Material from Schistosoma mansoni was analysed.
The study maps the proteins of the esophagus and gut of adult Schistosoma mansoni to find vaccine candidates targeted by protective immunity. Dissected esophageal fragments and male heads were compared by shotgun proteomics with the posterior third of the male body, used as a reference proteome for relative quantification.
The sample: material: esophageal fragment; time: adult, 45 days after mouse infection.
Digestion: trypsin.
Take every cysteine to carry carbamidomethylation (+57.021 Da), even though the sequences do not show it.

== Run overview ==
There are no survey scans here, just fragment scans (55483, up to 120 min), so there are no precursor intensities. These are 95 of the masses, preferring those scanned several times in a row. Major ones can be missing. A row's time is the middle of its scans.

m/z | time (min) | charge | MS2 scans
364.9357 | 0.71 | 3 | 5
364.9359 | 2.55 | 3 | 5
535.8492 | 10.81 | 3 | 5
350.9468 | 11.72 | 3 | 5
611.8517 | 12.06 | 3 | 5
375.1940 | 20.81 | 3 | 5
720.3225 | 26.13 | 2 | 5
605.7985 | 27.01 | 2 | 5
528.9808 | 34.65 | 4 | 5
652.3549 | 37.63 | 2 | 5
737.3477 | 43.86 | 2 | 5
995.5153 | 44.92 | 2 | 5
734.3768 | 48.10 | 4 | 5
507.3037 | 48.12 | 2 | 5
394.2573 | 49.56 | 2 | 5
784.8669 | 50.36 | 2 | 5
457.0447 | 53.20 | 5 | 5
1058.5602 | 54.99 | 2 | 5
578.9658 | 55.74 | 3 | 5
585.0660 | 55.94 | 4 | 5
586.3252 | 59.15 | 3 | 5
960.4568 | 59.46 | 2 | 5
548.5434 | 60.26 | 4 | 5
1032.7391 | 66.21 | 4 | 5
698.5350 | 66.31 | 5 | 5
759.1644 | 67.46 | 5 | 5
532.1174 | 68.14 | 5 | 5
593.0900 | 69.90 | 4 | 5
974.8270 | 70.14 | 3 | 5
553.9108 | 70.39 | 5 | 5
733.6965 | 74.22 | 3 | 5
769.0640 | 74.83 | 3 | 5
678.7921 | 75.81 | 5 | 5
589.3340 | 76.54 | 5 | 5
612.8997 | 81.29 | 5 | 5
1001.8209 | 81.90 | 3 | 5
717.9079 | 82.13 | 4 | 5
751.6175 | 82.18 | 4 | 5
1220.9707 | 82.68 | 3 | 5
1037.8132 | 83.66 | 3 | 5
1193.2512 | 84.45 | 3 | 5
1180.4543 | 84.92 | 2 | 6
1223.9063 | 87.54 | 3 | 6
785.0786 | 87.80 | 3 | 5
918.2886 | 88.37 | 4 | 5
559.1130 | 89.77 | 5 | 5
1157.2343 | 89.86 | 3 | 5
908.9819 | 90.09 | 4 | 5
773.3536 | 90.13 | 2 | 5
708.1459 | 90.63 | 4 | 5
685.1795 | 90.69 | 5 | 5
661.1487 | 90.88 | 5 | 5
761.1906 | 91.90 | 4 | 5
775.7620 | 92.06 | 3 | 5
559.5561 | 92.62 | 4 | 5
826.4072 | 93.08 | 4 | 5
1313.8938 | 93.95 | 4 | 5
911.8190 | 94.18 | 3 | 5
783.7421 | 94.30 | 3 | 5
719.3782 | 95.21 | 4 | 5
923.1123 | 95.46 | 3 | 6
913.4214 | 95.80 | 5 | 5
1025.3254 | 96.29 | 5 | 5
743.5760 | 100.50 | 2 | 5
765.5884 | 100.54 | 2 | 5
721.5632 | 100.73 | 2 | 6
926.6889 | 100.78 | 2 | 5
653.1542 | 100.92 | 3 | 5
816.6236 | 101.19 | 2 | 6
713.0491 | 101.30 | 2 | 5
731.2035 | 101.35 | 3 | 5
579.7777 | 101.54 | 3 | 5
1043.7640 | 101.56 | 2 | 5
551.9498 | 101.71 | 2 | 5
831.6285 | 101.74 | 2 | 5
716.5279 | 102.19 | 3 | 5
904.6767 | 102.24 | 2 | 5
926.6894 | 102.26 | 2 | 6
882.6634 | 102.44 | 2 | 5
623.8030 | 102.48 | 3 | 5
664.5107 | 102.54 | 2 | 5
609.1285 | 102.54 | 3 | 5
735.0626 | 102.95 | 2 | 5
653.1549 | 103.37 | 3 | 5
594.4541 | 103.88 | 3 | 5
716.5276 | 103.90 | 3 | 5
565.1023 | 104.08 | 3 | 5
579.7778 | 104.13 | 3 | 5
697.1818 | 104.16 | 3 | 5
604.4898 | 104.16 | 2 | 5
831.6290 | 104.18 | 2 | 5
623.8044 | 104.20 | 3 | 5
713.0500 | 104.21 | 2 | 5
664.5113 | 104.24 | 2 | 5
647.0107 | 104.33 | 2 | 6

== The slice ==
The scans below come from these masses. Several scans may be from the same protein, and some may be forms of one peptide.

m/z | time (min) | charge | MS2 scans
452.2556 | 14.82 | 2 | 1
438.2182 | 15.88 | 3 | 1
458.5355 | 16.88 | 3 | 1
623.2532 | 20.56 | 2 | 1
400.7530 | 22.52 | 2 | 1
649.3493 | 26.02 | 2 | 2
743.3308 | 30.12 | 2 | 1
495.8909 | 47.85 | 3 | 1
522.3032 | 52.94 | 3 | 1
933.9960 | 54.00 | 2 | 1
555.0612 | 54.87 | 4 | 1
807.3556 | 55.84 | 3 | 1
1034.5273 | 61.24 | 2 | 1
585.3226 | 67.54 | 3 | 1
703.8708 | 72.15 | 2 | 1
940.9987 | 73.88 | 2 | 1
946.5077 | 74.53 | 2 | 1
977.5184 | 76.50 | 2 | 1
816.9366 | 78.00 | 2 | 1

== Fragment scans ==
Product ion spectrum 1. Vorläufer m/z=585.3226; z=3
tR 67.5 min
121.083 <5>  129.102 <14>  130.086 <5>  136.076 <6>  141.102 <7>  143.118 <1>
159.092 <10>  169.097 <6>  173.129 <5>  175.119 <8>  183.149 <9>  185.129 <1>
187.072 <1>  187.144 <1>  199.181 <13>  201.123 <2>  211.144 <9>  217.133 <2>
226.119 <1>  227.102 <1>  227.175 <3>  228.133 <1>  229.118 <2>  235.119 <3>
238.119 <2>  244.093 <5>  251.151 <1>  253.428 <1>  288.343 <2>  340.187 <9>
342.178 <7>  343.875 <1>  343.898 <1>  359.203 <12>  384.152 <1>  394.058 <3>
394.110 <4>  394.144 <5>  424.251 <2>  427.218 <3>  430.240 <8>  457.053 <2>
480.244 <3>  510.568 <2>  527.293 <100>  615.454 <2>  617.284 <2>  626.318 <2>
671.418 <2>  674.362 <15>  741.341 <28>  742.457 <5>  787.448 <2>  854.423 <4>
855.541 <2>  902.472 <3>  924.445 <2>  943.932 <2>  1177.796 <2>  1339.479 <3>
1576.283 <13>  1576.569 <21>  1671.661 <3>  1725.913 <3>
Marked peaks: 175.119 = y1 | 359.203 = y3 | 430.240 = y4 | 527.293 = y5 | 674.362 = y6 | 787.448 = y7 | 902.472 = y8 | 227.175 = b2 | 342.178 = y3-17 | 199.181 = a2 | 141.102 = int(PA-28) | 169.097 = int(PA) | 183.149 = int(LP-28) | 201.123 = int(DL-28) | 211.144 = int(LP) | 229.118 = int(DL) | 244.093 = int(QD) | 340.187 = int(PLE) | 427.218 = int(PLES) | 626.318 = int(PLESAQ)
Matches: {"ILPLESAQDLFPAPSR": "99%"}
From: protein O-GlcNAcase (G4LUF3)

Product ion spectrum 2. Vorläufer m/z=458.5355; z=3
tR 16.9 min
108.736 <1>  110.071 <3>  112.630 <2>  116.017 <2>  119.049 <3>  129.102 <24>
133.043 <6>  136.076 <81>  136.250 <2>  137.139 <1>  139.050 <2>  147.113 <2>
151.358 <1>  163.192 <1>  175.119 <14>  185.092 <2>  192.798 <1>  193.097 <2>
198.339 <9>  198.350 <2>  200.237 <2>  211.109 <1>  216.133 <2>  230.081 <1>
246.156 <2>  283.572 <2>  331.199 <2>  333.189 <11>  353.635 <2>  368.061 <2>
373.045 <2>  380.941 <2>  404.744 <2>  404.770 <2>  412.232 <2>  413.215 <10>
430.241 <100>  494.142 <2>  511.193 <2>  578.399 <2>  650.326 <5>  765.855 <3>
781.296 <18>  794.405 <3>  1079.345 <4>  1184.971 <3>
Marked peaks: 175.119 = y1 | 246.156 = y2 | 333.189 = y3 | 430.241 = y4 | 650.326 = y6 | 781.296 = b7 | 412.232 = y4-18 | 413.215 = y4-17 | 353.635 = b6-18(2+) | 185.092 = int(PS) | 133.043 = immonium C(cam) | 136.076 = immonium Y
Matches: {"KTCSSCGYPSAR": "99%"}
From: Large ribosomal subunit protein eL37 (RPL37, O44125)

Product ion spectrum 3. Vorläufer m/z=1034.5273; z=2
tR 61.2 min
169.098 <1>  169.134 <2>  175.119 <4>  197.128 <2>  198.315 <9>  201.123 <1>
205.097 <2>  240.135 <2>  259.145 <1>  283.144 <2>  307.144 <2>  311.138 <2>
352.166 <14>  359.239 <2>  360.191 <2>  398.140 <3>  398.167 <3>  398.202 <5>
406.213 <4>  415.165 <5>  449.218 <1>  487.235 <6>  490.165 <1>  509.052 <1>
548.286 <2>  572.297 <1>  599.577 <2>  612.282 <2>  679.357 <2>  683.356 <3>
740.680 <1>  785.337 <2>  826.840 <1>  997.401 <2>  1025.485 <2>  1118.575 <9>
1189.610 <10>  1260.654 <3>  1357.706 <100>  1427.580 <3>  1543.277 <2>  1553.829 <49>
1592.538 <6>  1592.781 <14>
Marked peaks: 175.119 = y1 | 359.239 = y3 | 1118.575 = y10 | 1189.610 = y11 | 1260.654 = y12 | 1357.706 = y13 | 679.357 = y13(2+) | 1553.829 = y15 | 205.097 = b2 | 352.166 = b3 | 612.282 = b5 | 169.098 = int(PA) | 169.134 = int(PV-28) | 197.128 = int(PV) | 201.123 = int(TV) | 240.135 = int(PAA) | 283.144 = int(FY-28) | 311.138 = int(FY) | 360.191 = int(YPV)
Matches: {"FGFYPVPAASNEQTTVLAR": "99%"}
From: protein O-GlcNAcase (G4LUF3)

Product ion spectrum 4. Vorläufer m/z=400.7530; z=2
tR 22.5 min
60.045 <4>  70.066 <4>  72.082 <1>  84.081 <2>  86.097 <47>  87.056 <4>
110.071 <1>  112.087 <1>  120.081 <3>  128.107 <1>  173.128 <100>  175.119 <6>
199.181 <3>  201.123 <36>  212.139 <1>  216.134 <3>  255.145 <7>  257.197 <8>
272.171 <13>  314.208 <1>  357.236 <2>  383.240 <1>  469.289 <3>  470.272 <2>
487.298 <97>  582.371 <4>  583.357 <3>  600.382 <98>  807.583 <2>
Marked peaks: 175.119 = y1 | 272.171 = y2 | 487.298 = y4 | 600.382 = y5 | 357.236 = y6(2+) | 201.123 = b2 | 314.208 = b3 | 255.145 = y2-17 | 383.240 = y3-17 | 469.289 = y4-18 | 470.272 = y4-17 | 582.371 = y5-18 | 583.357 = y5-17 | 60.045 = a1 | 173.128 = a2 | 216.134 = int(SK) | 70.066 = immonium P | 84.081 = immonium K-17 | 86.097 = immonium L/I | 112.087 = immonium R-17
Matches: {"SLLSKPR": "95%", "SILSKPR": "5%"}
Leucine and isoleucine cannot be told apart here.
From: Cytochrome c oxidase polypeptide VIIc (A0A3Q0KU78)

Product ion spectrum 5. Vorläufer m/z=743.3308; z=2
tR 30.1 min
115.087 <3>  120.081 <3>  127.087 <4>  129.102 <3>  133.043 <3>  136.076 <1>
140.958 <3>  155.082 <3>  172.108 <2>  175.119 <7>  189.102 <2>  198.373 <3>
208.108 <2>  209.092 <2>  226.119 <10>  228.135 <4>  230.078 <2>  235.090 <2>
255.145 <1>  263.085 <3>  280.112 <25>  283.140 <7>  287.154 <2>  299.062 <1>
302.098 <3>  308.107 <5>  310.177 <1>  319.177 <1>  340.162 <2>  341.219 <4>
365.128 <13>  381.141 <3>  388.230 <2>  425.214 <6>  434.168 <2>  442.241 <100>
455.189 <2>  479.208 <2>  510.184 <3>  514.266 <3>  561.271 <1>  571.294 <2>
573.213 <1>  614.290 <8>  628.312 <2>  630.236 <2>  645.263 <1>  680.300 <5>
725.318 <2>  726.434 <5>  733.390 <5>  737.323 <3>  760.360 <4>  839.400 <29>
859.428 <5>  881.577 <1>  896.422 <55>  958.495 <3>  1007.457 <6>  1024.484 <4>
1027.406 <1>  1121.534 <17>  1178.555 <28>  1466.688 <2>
Marked peaks: 175.119 = y1 | 1121.534 = y9 | 561.271 = y9(2+) | 1178.555 = y10 | 308.107 = b2 | 365.128 = b3 | 280.112 = a2 | 228.135 = int(GLG) | 120.081 = immonium F | 133.043 = immonium C(cam) | 136.076 = immonium Y
Matches: {"FCGLGVHDYDFR": "85%"}
From: MIT domain-containing protein (A0A3Q0KEX9)

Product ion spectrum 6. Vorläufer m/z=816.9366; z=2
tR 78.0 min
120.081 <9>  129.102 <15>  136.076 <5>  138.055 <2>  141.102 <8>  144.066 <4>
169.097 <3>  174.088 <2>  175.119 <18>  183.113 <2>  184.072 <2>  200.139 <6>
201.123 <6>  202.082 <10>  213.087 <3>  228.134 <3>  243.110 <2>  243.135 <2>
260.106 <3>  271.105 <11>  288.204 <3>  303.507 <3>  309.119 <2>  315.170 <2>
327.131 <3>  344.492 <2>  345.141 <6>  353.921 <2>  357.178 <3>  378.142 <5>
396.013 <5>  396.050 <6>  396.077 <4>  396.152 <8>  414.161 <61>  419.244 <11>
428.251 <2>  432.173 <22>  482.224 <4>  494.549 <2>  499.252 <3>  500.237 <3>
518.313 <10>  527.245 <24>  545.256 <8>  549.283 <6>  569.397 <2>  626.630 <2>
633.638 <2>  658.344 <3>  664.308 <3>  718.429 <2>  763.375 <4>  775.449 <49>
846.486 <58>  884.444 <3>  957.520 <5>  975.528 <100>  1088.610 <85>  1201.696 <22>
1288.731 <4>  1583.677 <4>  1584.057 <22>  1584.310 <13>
Marked peaks: 175.119 = y1 | 288.204 = y2 | 419.244 = y3 | 518.313 = y4 | 718.429 = y6 | 775.449 = y7 | 846.486 = y8 | 975.528 = y9 | 1088.610 = y10 | 1201.696 = y11 | 1288.731 = y12 | 144.066 = b1 | 345.141 = b3 | 432.173 = b4 | 545.256 = b5 | 658.344 = b6 | 957.520 = y9-18 | 213.087 = b2-18 | 327.131 = b3-18 | 414.161 = b4-18 | 527.245 = b5-18 | 174.088 = int(SN-28) | 183.113 = int(SL-18) | 184.072 = int(SN-18) | 201.123 = int(SL) | 202.082 = int(SN) | 243.135 = int(IE) | 428.251 = int(NSLI)
Matches: {"(ac)-TSNSLIEAGSIVMLR": "99%"}
From: MIT domain-containing protein (A0A3Q0KEX9)

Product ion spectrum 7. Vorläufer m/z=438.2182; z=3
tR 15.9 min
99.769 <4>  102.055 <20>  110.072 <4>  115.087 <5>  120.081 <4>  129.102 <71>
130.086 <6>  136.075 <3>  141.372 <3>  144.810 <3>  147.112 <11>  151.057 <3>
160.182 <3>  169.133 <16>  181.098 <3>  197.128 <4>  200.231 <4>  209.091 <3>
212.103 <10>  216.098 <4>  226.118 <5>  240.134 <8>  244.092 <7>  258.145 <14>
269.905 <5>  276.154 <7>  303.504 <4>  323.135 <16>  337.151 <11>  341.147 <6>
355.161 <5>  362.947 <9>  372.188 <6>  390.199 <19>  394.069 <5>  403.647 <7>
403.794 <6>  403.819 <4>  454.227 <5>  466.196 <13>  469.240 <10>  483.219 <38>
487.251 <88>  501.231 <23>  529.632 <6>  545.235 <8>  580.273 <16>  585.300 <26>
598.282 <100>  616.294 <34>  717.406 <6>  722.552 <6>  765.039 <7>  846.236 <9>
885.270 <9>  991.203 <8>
Marked peaks: nothing assigned
Matches: no reliable match

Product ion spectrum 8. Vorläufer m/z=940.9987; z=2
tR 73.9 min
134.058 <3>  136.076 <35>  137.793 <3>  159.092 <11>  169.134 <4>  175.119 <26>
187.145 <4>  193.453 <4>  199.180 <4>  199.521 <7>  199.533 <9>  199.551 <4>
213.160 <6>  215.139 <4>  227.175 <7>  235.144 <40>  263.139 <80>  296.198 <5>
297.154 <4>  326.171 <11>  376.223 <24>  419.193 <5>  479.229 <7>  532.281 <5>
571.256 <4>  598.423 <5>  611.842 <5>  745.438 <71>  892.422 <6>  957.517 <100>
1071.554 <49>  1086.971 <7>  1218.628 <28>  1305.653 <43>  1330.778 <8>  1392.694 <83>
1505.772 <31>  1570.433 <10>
Marked peaks: 175.119 = y1 | 745.438 = y6 | 957.517 = y8 | 1071.554 = y9 | 1218.628 = y10 | 1305.653 = y11 | 1392.694 = y12 | 1505.772 = y13 | 263.139 = b2 | 376.223 = b3 | 235.144 = a2 | 199.180 = int(IL-28) | 213.160 = int(VI) | 227.175 = int(IL) | 326.171 = int(PDI) | 136.076 = immonium Y
Matches: {"YVILSSFNPDICLALR": "99%"}
From: Glycerophosphocholine phosphodiesterase (A0A3Q0KG47)

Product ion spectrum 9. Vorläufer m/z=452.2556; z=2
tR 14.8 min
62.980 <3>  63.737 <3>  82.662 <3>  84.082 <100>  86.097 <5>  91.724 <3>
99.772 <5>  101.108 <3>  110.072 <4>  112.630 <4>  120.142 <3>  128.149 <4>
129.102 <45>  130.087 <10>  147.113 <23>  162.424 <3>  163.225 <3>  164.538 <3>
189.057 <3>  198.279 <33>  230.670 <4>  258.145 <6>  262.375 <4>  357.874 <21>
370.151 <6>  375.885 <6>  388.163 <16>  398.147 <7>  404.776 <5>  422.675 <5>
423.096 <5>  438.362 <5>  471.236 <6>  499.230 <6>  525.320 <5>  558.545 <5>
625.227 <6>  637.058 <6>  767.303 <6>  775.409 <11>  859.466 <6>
Marked peaks: 147.113 = y1 | 525.320 = y4 | 775.409 = y6 | 129.102 = y1-18 | 130.087 = y1-17 | 258.145 = y2-17 | 499.230 = b4-17 | 101.108 = a1 | 84.082 = immonium K-17 | 86.097 = immonium L/I | 110.072 = immonium H
Matches: {"KSYHIQK": "90%"}
From: Large ribosomal subunit protein eL37 (RPL37, O44125)

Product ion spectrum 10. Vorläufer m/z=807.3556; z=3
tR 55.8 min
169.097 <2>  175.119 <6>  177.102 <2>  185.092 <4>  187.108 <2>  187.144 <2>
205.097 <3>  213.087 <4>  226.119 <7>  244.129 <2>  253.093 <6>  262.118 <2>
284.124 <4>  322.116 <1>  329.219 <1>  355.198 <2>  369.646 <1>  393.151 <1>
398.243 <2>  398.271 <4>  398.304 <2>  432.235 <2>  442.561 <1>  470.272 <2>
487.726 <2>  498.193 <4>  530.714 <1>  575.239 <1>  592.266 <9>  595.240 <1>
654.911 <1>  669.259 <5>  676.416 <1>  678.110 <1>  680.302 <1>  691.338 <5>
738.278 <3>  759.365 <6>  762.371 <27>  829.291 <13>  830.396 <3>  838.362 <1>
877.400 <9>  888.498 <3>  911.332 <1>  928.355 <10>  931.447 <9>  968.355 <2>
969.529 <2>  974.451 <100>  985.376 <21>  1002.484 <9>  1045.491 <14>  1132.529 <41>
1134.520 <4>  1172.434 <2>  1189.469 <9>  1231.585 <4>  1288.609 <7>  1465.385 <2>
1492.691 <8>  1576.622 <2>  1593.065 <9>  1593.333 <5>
Marked peaks: 175.119 = y1 | 432.235 = y3 | 592.266 = y4 | 691.338 = y5 | 762.371 = y6 | 877.400 = y7 | 974.451 = y8 | 487.726 = y8(2+) | 1045.491 = y9 | 1132.529 = y10 | 1231.585 = y11 | 1288.609 = y12 | 1492.691 = y14 | 253.093 = b2 | 498.193 = b5 | 669.259 = b7 | 829.291 = b8 | 928.355 = b9 | 985.376 = b10 | 1189.469 = b12 | 595.240 = b12(2+) | 575.239 = y4-17 | 322.116 = b3-18 | 393.151 = b4-18 | 911.332 = b9-17 | 968.355 = b10-17 | 1172.434 = b12-17 | 169.097 = int(AP) | 177.102 = int(GF-28) | 185.092 = int(PD-28) | 205.097 = int(GF) | 213.087 = int(PD) | 262.118 = int(GFG) | 284.124 = int(APD) | 355.198 = int(VSAP)
Matches: {"DHSASGNCVGFGVSAPDAVCWAR": "99%"}
From: protein O-GlcNAcase (G4LUF3)
Apparently also in the isolation window: VSGIQTIDTNHEDMIHDAQLDYYGTTLATASSDHSVK, 5+, precursor 807.58. Ions: 187.108 = b2 | 244.129 = b3 | 470.272 = y4 | 759.365 = y7 | 830.396 = y8 | 931.447 = y9 | 1002.484 = y10

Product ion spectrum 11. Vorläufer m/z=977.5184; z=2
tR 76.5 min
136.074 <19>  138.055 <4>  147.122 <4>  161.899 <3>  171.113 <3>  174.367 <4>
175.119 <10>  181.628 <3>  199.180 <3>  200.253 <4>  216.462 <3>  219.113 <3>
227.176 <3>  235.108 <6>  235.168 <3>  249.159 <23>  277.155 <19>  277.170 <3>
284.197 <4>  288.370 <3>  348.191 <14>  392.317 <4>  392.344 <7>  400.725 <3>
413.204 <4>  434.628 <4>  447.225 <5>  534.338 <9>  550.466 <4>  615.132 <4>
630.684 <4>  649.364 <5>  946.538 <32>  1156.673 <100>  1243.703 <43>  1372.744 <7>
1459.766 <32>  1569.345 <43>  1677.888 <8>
Marked peaks: 175.119 = y1 | 534.338 = y4 | 649.364 = y5 | 946.538 = y8 | 1156.673 = y10 | 1243.703 = y11 | 1372.744 = y12 | 1459.766 = y13 | 1677.888 = y15 | 277.155 = b2 | 348.191 = b3 | 249.159 = a2 | 219.113 = int(AF) | 235.108 = int(YA) | 413.204 = int(PTVD) | 136.074 = immonium Y
Matches: {"IYAFSESPLPTVDIVFR": "99%"}
From: Snf5, putative (A0A3Q0KG84)

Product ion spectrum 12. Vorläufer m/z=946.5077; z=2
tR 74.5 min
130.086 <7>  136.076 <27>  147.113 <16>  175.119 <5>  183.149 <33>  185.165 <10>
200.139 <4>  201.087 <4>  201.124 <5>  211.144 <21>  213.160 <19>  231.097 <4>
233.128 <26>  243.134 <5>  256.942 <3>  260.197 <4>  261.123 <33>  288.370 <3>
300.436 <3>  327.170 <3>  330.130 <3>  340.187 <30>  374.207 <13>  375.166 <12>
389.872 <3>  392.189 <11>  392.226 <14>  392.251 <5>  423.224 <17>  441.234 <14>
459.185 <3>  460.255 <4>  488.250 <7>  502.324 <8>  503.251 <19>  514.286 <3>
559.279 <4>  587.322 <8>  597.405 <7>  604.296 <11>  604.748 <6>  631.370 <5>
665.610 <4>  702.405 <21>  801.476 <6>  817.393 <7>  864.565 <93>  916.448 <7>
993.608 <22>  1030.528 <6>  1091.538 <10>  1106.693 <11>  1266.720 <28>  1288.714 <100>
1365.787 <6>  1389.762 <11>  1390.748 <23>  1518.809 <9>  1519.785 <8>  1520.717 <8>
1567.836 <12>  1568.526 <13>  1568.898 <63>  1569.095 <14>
Marked peaks: 147.113 = y1 | 260.197 = y2 | 502.324 = y4 | 631.370 = y5 | 702.405 = y6 | 801.476 = y7 | 1288.714 = y11 | 1389.762 = y12 | 1518.809 = y13 | 261.123 = b2 | 374.207 = b3 | 503.251 = b4 | 604.296 = b5 | 1091.538 = b9 | 130.086 = y1-17 | 233.128 = a2 | 330.130 = int(AEE) | 340.187 = int(PIE) | 375.166 = int(PYN) | 441.234 = int(PIET) | 488.250 = int(PYNL) | 587.322 = int(PYNLV) | 136.076 = immonium Y
Matches: {"YPIETPYNLVAEELIK": "99%"}
From: Glycerophosphocholine phosphodiesterase (A0A3Q0KG47)

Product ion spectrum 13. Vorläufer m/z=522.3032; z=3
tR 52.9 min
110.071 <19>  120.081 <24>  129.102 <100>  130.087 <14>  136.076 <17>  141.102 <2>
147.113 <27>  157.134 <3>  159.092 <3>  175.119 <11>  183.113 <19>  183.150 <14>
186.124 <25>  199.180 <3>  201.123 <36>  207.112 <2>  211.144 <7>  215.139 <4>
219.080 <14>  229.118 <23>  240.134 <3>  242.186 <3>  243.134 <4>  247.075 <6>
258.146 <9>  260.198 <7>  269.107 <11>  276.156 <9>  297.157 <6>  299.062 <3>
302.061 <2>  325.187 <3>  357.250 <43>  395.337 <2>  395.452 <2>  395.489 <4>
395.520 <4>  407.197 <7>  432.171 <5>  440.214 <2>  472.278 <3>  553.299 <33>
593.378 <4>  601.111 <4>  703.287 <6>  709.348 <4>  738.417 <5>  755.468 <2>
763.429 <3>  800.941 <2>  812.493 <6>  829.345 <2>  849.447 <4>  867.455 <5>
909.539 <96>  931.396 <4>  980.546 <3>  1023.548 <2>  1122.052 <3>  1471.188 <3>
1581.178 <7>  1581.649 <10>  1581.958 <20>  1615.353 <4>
Marked peaks: 147.113 = y1 | 260.198 = y2 | 357.250 = y3 | 472.278 = y4 | 755.468 = y7 | 812.493 = y8 | 909.539 = y9 | 229.118 = b2 | 867.455 = b9 | 980.546 = b10 | 129.102 = y1-18 | 130.087 = y1-17 | 242.186 = y2-18 | 849.447 = b9-18 | 201.123 = a2 | 325.187 = int(PGGL) | 553.299 = int(PGGLLD)
Matches: {"LDIEGKPGGLLDPIK": "99%"}
From: Cytochrome c oxidase polypeptide VIIc (A0A3Q0KU78)

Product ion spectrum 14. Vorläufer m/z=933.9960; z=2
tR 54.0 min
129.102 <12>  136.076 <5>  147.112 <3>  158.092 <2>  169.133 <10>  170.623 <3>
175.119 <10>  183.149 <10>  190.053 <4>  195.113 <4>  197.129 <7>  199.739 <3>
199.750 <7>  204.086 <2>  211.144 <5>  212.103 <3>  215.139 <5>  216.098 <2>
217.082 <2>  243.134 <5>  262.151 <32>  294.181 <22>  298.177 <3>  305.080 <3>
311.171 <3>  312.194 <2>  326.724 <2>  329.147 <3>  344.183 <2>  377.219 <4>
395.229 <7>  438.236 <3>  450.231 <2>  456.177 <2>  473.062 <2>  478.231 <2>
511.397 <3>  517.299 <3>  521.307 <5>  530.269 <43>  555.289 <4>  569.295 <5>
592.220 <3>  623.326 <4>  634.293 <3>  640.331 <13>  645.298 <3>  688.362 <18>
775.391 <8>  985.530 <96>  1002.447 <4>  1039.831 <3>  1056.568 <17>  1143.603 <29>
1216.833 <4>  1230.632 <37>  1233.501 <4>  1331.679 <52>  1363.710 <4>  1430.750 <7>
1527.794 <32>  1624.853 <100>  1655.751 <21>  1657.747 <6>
Marked peaks: 175.119 = y1 | 262.151 = y2 | 688.362 = y6 | 775.391 = y7 | 985.530 = y9 | 1056.568 = y10 | 1143.603 = y11 | 1230.632 = y12 | 1331.679 = y13 | 1430.750 = y14 | 1527.794 = y15 | 1624.853 = y16 | 243.134 = b2 | 158.092 = y1-17 | 215.139 = a2 | 312.194 = a3 | 169.133 = int(PV-28) | 183.149 = int(PL-28) | 195.113 = int(PP) | 197.129 = int(PV) | 211.144 = int(PL) | 217.082 = int(TD) | 294.181 = int(PPV) | 298.177 = int(PVT) | 395.229 = int(PPVT) | 569.295 = int(PPVTSS)
Matches: {"LEPPVTSSAPLSPLTDSR": "99%"}
From: protein O-GlcNAcase (G4LUF3)

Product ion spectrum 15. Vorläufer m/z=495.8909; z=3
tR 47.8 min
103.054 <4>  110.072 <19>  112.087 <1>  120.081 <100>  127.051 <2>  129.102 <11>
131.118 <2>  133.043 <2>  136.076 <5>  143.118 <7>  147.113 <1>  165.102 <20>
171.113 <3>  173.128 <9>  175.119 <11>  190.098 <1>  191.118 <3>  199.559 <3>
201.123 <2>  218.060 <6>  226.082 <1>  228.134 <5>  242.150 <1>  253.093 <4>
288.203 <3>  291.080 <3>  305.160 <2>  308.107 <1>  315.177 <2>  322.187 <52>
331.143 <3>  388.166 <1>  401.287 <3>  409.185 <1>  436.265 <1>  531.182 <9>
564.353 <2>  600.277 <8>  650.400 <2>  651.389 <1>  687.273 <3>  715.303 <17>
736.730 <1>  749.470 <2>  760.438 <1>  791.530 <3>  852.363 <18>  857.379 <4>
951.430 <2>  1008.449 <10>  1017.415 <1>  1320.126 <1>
Marked peaks: 175.119 = y1 | 322.187 = y2 | 600.277 = y4 | 715.303 = y5 | 852.363 = y6 | 951.430 = y7 | 1008.449 = y8 | 308.107 = b2 | 305.160 = y2-17 | 143.118 = int(GL-28) | 171.113 = int(GL) | 218.060 = int(CG) | 228.134 = int(GLG) | 253.093 = int(HD) | 331.143 = int(CGL) | 388.166 = int(CGLG) | 409.185 = int(GVHD) | 531.182 = int(HDYD) | 110.072 = immonium H | 112.087 = immonium R-17 | 120.081 = immonium F | 133.043 = immonium C(cam) | 136.076 = immonium Y
Matches: {"FCGLGVHDYDFR": "99%"}
From: MIT domain-containing protein (A0A3Q0KEX9)

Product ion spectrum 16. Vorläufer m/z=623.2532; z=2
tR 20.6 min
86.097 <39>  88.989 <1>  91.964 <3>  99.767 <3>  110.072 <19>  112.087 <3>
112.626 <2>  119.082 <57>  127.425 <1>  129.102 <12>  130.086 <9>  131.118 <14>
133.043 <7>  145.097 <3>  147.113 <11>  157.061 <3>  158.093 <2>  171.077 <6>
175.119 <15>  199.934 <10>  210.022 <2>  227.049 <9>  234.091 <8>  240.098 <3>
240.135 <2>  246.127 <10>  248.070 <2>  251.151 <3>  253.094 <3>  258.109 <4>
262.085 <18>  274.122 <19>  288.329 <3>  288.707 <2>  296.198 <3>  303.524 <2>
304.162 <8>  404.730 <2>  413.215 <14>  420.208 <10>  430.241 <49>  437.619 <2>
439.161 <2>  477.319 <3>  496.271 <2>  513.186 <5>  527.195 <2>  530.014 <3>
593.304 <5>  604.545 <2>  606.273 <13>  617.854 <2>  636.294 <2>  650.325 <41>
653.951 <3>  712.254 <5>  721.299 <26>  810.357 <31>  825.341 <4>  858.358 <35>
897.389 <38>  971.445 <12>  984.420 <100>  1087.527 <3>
Compared with scan 2, this peptide measures about 128.09 Da lighter. Recurring here: that scan's y1, y4 and y6.
Marked peaks: 175.119 = y1 | 430.241 = y4 | 593.304 = y5 | 650.325 = y6 | 810.357 = y7 | 897.389 = y8 | 984.420 = y9 | 262.085 = b2 | 158.093 = y1-17 | 413.215 = y4-17 | 234.091 = a2 | 248.070 = int(CS) | 112.087 = immonium R-17 | 133.043 = immonium C(cam)
Matches: {"TCSSCGYPSAR": "99%"}
From: Large ribosomal subunit protein eL37 (RPL37, O44125)
Apparently also in the isolation window: ICLHDGESGEK, 2+, precursor 622.78. Ions: 147.113 = y1 | 274.122 = b2 | 420.208 = y4 | 606.273 = y6 | 721.299 = y7 | 858.358 = y8 | 971.445 = y9

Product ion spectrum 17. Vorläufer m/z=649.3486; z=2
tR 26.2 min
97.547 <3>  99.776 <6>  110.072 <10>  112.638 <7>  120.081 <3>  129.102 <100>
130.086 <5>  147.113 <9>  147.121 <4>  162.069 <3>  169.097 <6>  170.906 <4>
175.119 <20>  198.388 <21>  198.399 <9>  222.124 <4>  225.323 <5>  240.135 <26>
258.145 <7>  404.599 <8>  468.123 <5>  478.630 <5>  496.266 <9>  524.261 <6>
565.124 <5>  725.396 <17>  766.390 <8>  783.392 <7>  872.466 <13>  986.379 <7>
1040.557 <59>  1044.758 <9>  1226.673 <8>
Marked peaks: 147.113 = y1 | 725.396 = y6 | 872.466 = y7 | 1040.557 = y9 | 258.145 = b2 | 129.102 = y1-18 | 130.086 = y1-17 | 240.135 = b2-18 | 524.261 = int(PAFAH) | 110.072 = immonium H | 120.081 = immonium F
Matches: {"EKPAFAHELQK": "90%"}
From: Cytochrome c oxidase polypeptide VIIc (A0A3Q0KU78)

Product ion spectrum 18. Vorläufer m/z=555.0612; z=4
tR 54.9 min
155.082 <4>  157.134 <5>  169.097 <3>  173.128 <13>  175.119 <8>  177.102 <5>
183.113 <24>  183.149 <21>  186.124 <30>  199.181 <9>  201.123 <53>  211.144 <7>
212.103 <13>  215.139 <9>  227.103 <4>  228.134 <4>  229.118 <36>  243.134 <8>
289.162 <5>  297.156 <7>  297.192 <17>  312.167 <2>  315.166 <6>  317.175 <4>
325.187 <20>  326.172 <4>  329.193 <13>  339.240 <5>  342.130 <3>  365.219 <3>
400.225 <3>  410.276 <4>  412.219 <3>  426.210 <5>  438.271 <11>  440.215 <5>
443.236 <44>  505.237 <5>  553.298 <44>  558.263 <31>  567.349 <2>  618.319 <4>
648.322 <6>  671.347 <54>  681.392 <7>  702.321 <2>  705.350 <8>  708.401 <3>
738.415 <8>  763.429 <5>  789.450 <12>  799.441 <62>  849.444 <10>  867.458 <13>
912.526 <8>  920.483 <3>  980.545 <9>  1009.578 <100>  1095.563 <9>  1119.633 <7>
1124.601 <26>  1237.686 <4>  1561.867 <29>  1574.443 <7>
Against scan 13, the neutral mass is about 652.33 Da heavier. Recurring here: scan 13's b2, b9 and b10. Shifted by that mass: scan 13's y1 to 799.441 (y7 here), y2 to 912.526 (y8 here), y3 to 1009.578 (y9 here), y4 to 1124.601 (y10 here), y9 to 1561.867 (y15 here).
Marked peaks: 175.119 = y1 | 329.193 = y3 | 443.236 = y4 | 558.263 = y5 | 671.347 = y6 | 799.441 = y7 | 400.225 = y7(2+) | 912.526 = y8 | 1009.578 = y9 | 1124.601 = y10 | 1237.686 = y11 | 1561.867 = y15 | 229.118 = b2 | 867.458 = b9 | 980.545 = b10 | 312.167 = y3-17 | 426.210 = y4-17 | 849.444 = b9-18 | 201.123 = a2 | 155.082 = int(PG) | 183.149 = int(PI-28) | 186.124 = int(GK) | 211.144 = int(PI) | 212.103 = int(NP) | 215.139 = int(IE-28) | 228.134 = int(GGL) | 243.134 = int(IE) | 297.156 = int(EGK-18) | 315.166 = int(EGK) | 325.187 = int(PGGL) | 326.172 = int(LDP) | 339.240 = int(PIK) | 412.219 = int(EGKP) | 438.271 = int(PGGLL) | 440.215 = int(IDNP) | 553.298 = int(PGGLLD) | 567.349 = int(PIKID) | 681.392 = int(PIKIDN)
Matches: {"LDIEGKPGGLLDPIKIDNPGR": "99%"}
From: Cytochrome c oxidase polypeptide VIIc (A0A3Q0KU78)

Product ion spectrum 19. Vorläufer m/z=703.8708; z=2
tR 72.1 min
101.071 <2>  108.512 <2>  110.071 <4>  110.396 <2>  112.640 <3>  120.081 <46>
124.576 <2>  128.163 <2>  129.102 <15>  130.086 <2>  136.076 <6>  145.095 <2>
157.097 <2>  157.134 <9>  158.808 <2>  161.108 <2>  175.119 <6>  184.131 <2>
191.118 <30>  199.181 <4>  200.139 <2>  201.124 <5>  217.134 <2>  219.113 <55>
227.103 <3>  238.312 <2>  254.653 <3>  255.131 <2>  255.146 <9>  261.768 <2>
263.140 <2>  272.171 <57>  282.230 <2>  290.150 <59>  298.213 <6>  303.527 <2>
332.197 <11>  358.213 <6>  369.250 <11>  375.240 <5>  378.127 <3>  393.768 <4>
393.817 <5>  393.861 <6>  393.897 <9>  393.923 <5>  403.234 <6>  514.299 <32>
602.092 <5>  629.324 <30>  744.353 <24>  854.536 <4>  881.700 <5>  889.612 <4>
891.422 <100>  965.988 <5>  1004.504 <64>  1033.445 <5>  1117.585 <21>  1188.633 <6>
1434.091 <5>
Marked peaks: 175.119 = y1 | 272.171 = y2 | 514.299 = y4 | 629.324 = y5 | 744.353 = y6 | 891.422 = y7 | 1004.504 = y8 | 1117.585 = y9 | 1188.633 = y10 | 219.113 = b2 | 290.150 = b3 | 403.234 = b4 | 255.146 = y2-17 | 191.118 = a2 | 375.240 = a4 | 227.103 = int(EP) | 298.213 = int(ALL) | 332.197 = int(FAL) | 378.127 = int(FDD) | 120.081 = immonium F
Matches: {"AFALLFDDIEPR": "99%"}
From: protein O-GlcNAcase (G4LUF3)

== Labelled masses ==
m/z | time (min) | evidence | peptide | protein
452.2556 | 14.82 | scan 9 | KSYHIQK | RPL37
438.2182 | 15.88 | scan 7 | unknown | -
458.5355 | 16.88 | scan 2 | KTCSSCGYPSAR | RPL37
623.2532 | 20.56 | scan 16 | TCSSCGYPSAR | RPL37
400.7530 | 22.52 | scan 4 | SLLSKPR | Cytochrome c oxidase polypeptide VIIc (A0A3Q0KU78)
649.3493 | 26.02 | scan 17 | EKPAFAHELQK | Cytochrome c oxidase polypeptide VIIc (A0A3Q0KU78)
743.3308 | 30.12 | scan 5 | FCGLGVHDYDFR | MIT domain-containing protein (A0A3Q0KEX9)
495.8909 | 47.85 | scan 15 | FCGLGVHDYDFR | MIT domain-containing protein (A0A3Q0KEX9)
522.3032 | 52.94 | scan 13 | LDIEGKPGGLLDPIK | Cytochrome c oxidase polypeptide VIIc (A0A3Q0KU78)
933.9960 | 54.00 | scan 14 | LEPPVTSSAPLSPLTDSR | protein O-GlcNAcase (G4LUF3)
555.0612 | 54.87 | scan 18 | LDIEGKPGGLLDPIKIDNPGR | Cytochrome c oxidase polypeptide VIIc (A0A3Q0KU78)
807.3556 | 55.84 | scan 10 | DHSASGNCVGFGVSAPDAVCWAR | protein O-GlcNAcase (G4LUF3)
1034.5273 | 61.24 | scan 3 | FGFYPVPAASNEQTTVLAR | protein O-GlcNAcase (G4LUF3)
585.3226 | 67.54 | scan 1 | ILPLESAQDLFPAPSR | protein O-GlcNAcase (G4LUF3)
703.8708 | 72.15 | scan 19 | AFALLFDDIEPR | protein O-GlcNAcase (G4LUF3)
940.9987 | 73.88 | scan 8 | YVILSSFNPDICLALR | Glycerophosphocholine phosphodiesterase (A0A3Q0KG47)
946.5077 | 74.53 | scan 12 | YPIETPYNLVAEELIK | Glycerophosphocholine phosphodiesterase (A0A3Q0KG47)
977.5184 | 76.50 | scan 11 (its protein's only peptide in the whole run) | IYAFSESPLPTVDIVFR | Snf5, putative (A0A3Q0KG84) (rests on one peptide)
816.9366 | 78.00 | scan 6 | (ac)-TSNSLIEAGSIVMLR | MIT domain-containing protein (A0A3Q0KEX9)

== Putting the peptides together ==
- Scans 1, 3, 10, 14 and 19: 5 peptides of protein O-GlcNAcase (G4LUF3). These scans cover residues 122-133, 591-606, 733-755, 809-826 and 1072-1090 of its 1092 residues.
- Scans 2, 9 and 16: 3 peptides of Large ribosomal subunit protein eL37 (RPL37, O44125). These scans cover residues 25-43 of its 88 residues.
- Scans 4, 13, 17 and 18: 4 peptides of Cytochrome c oxidase polypeptide VIIc (A0A3Q0KU78). These scans cover residues 11-28 and 33-53 of its 80 residues.
- Scans 5, 6 and 15: 2 peptides of MIT domain-containing protein (A0A3Q0KEX9). These scans cover residues 2-16 and 219-230 of its 249 residues.
- Scans 8 and 12: 2 peptides of Glycerophosphocholine phosphodiesterase (A0A3Q0KG47). These scans cover residues 342-357 and 394-409 of its 538 residues.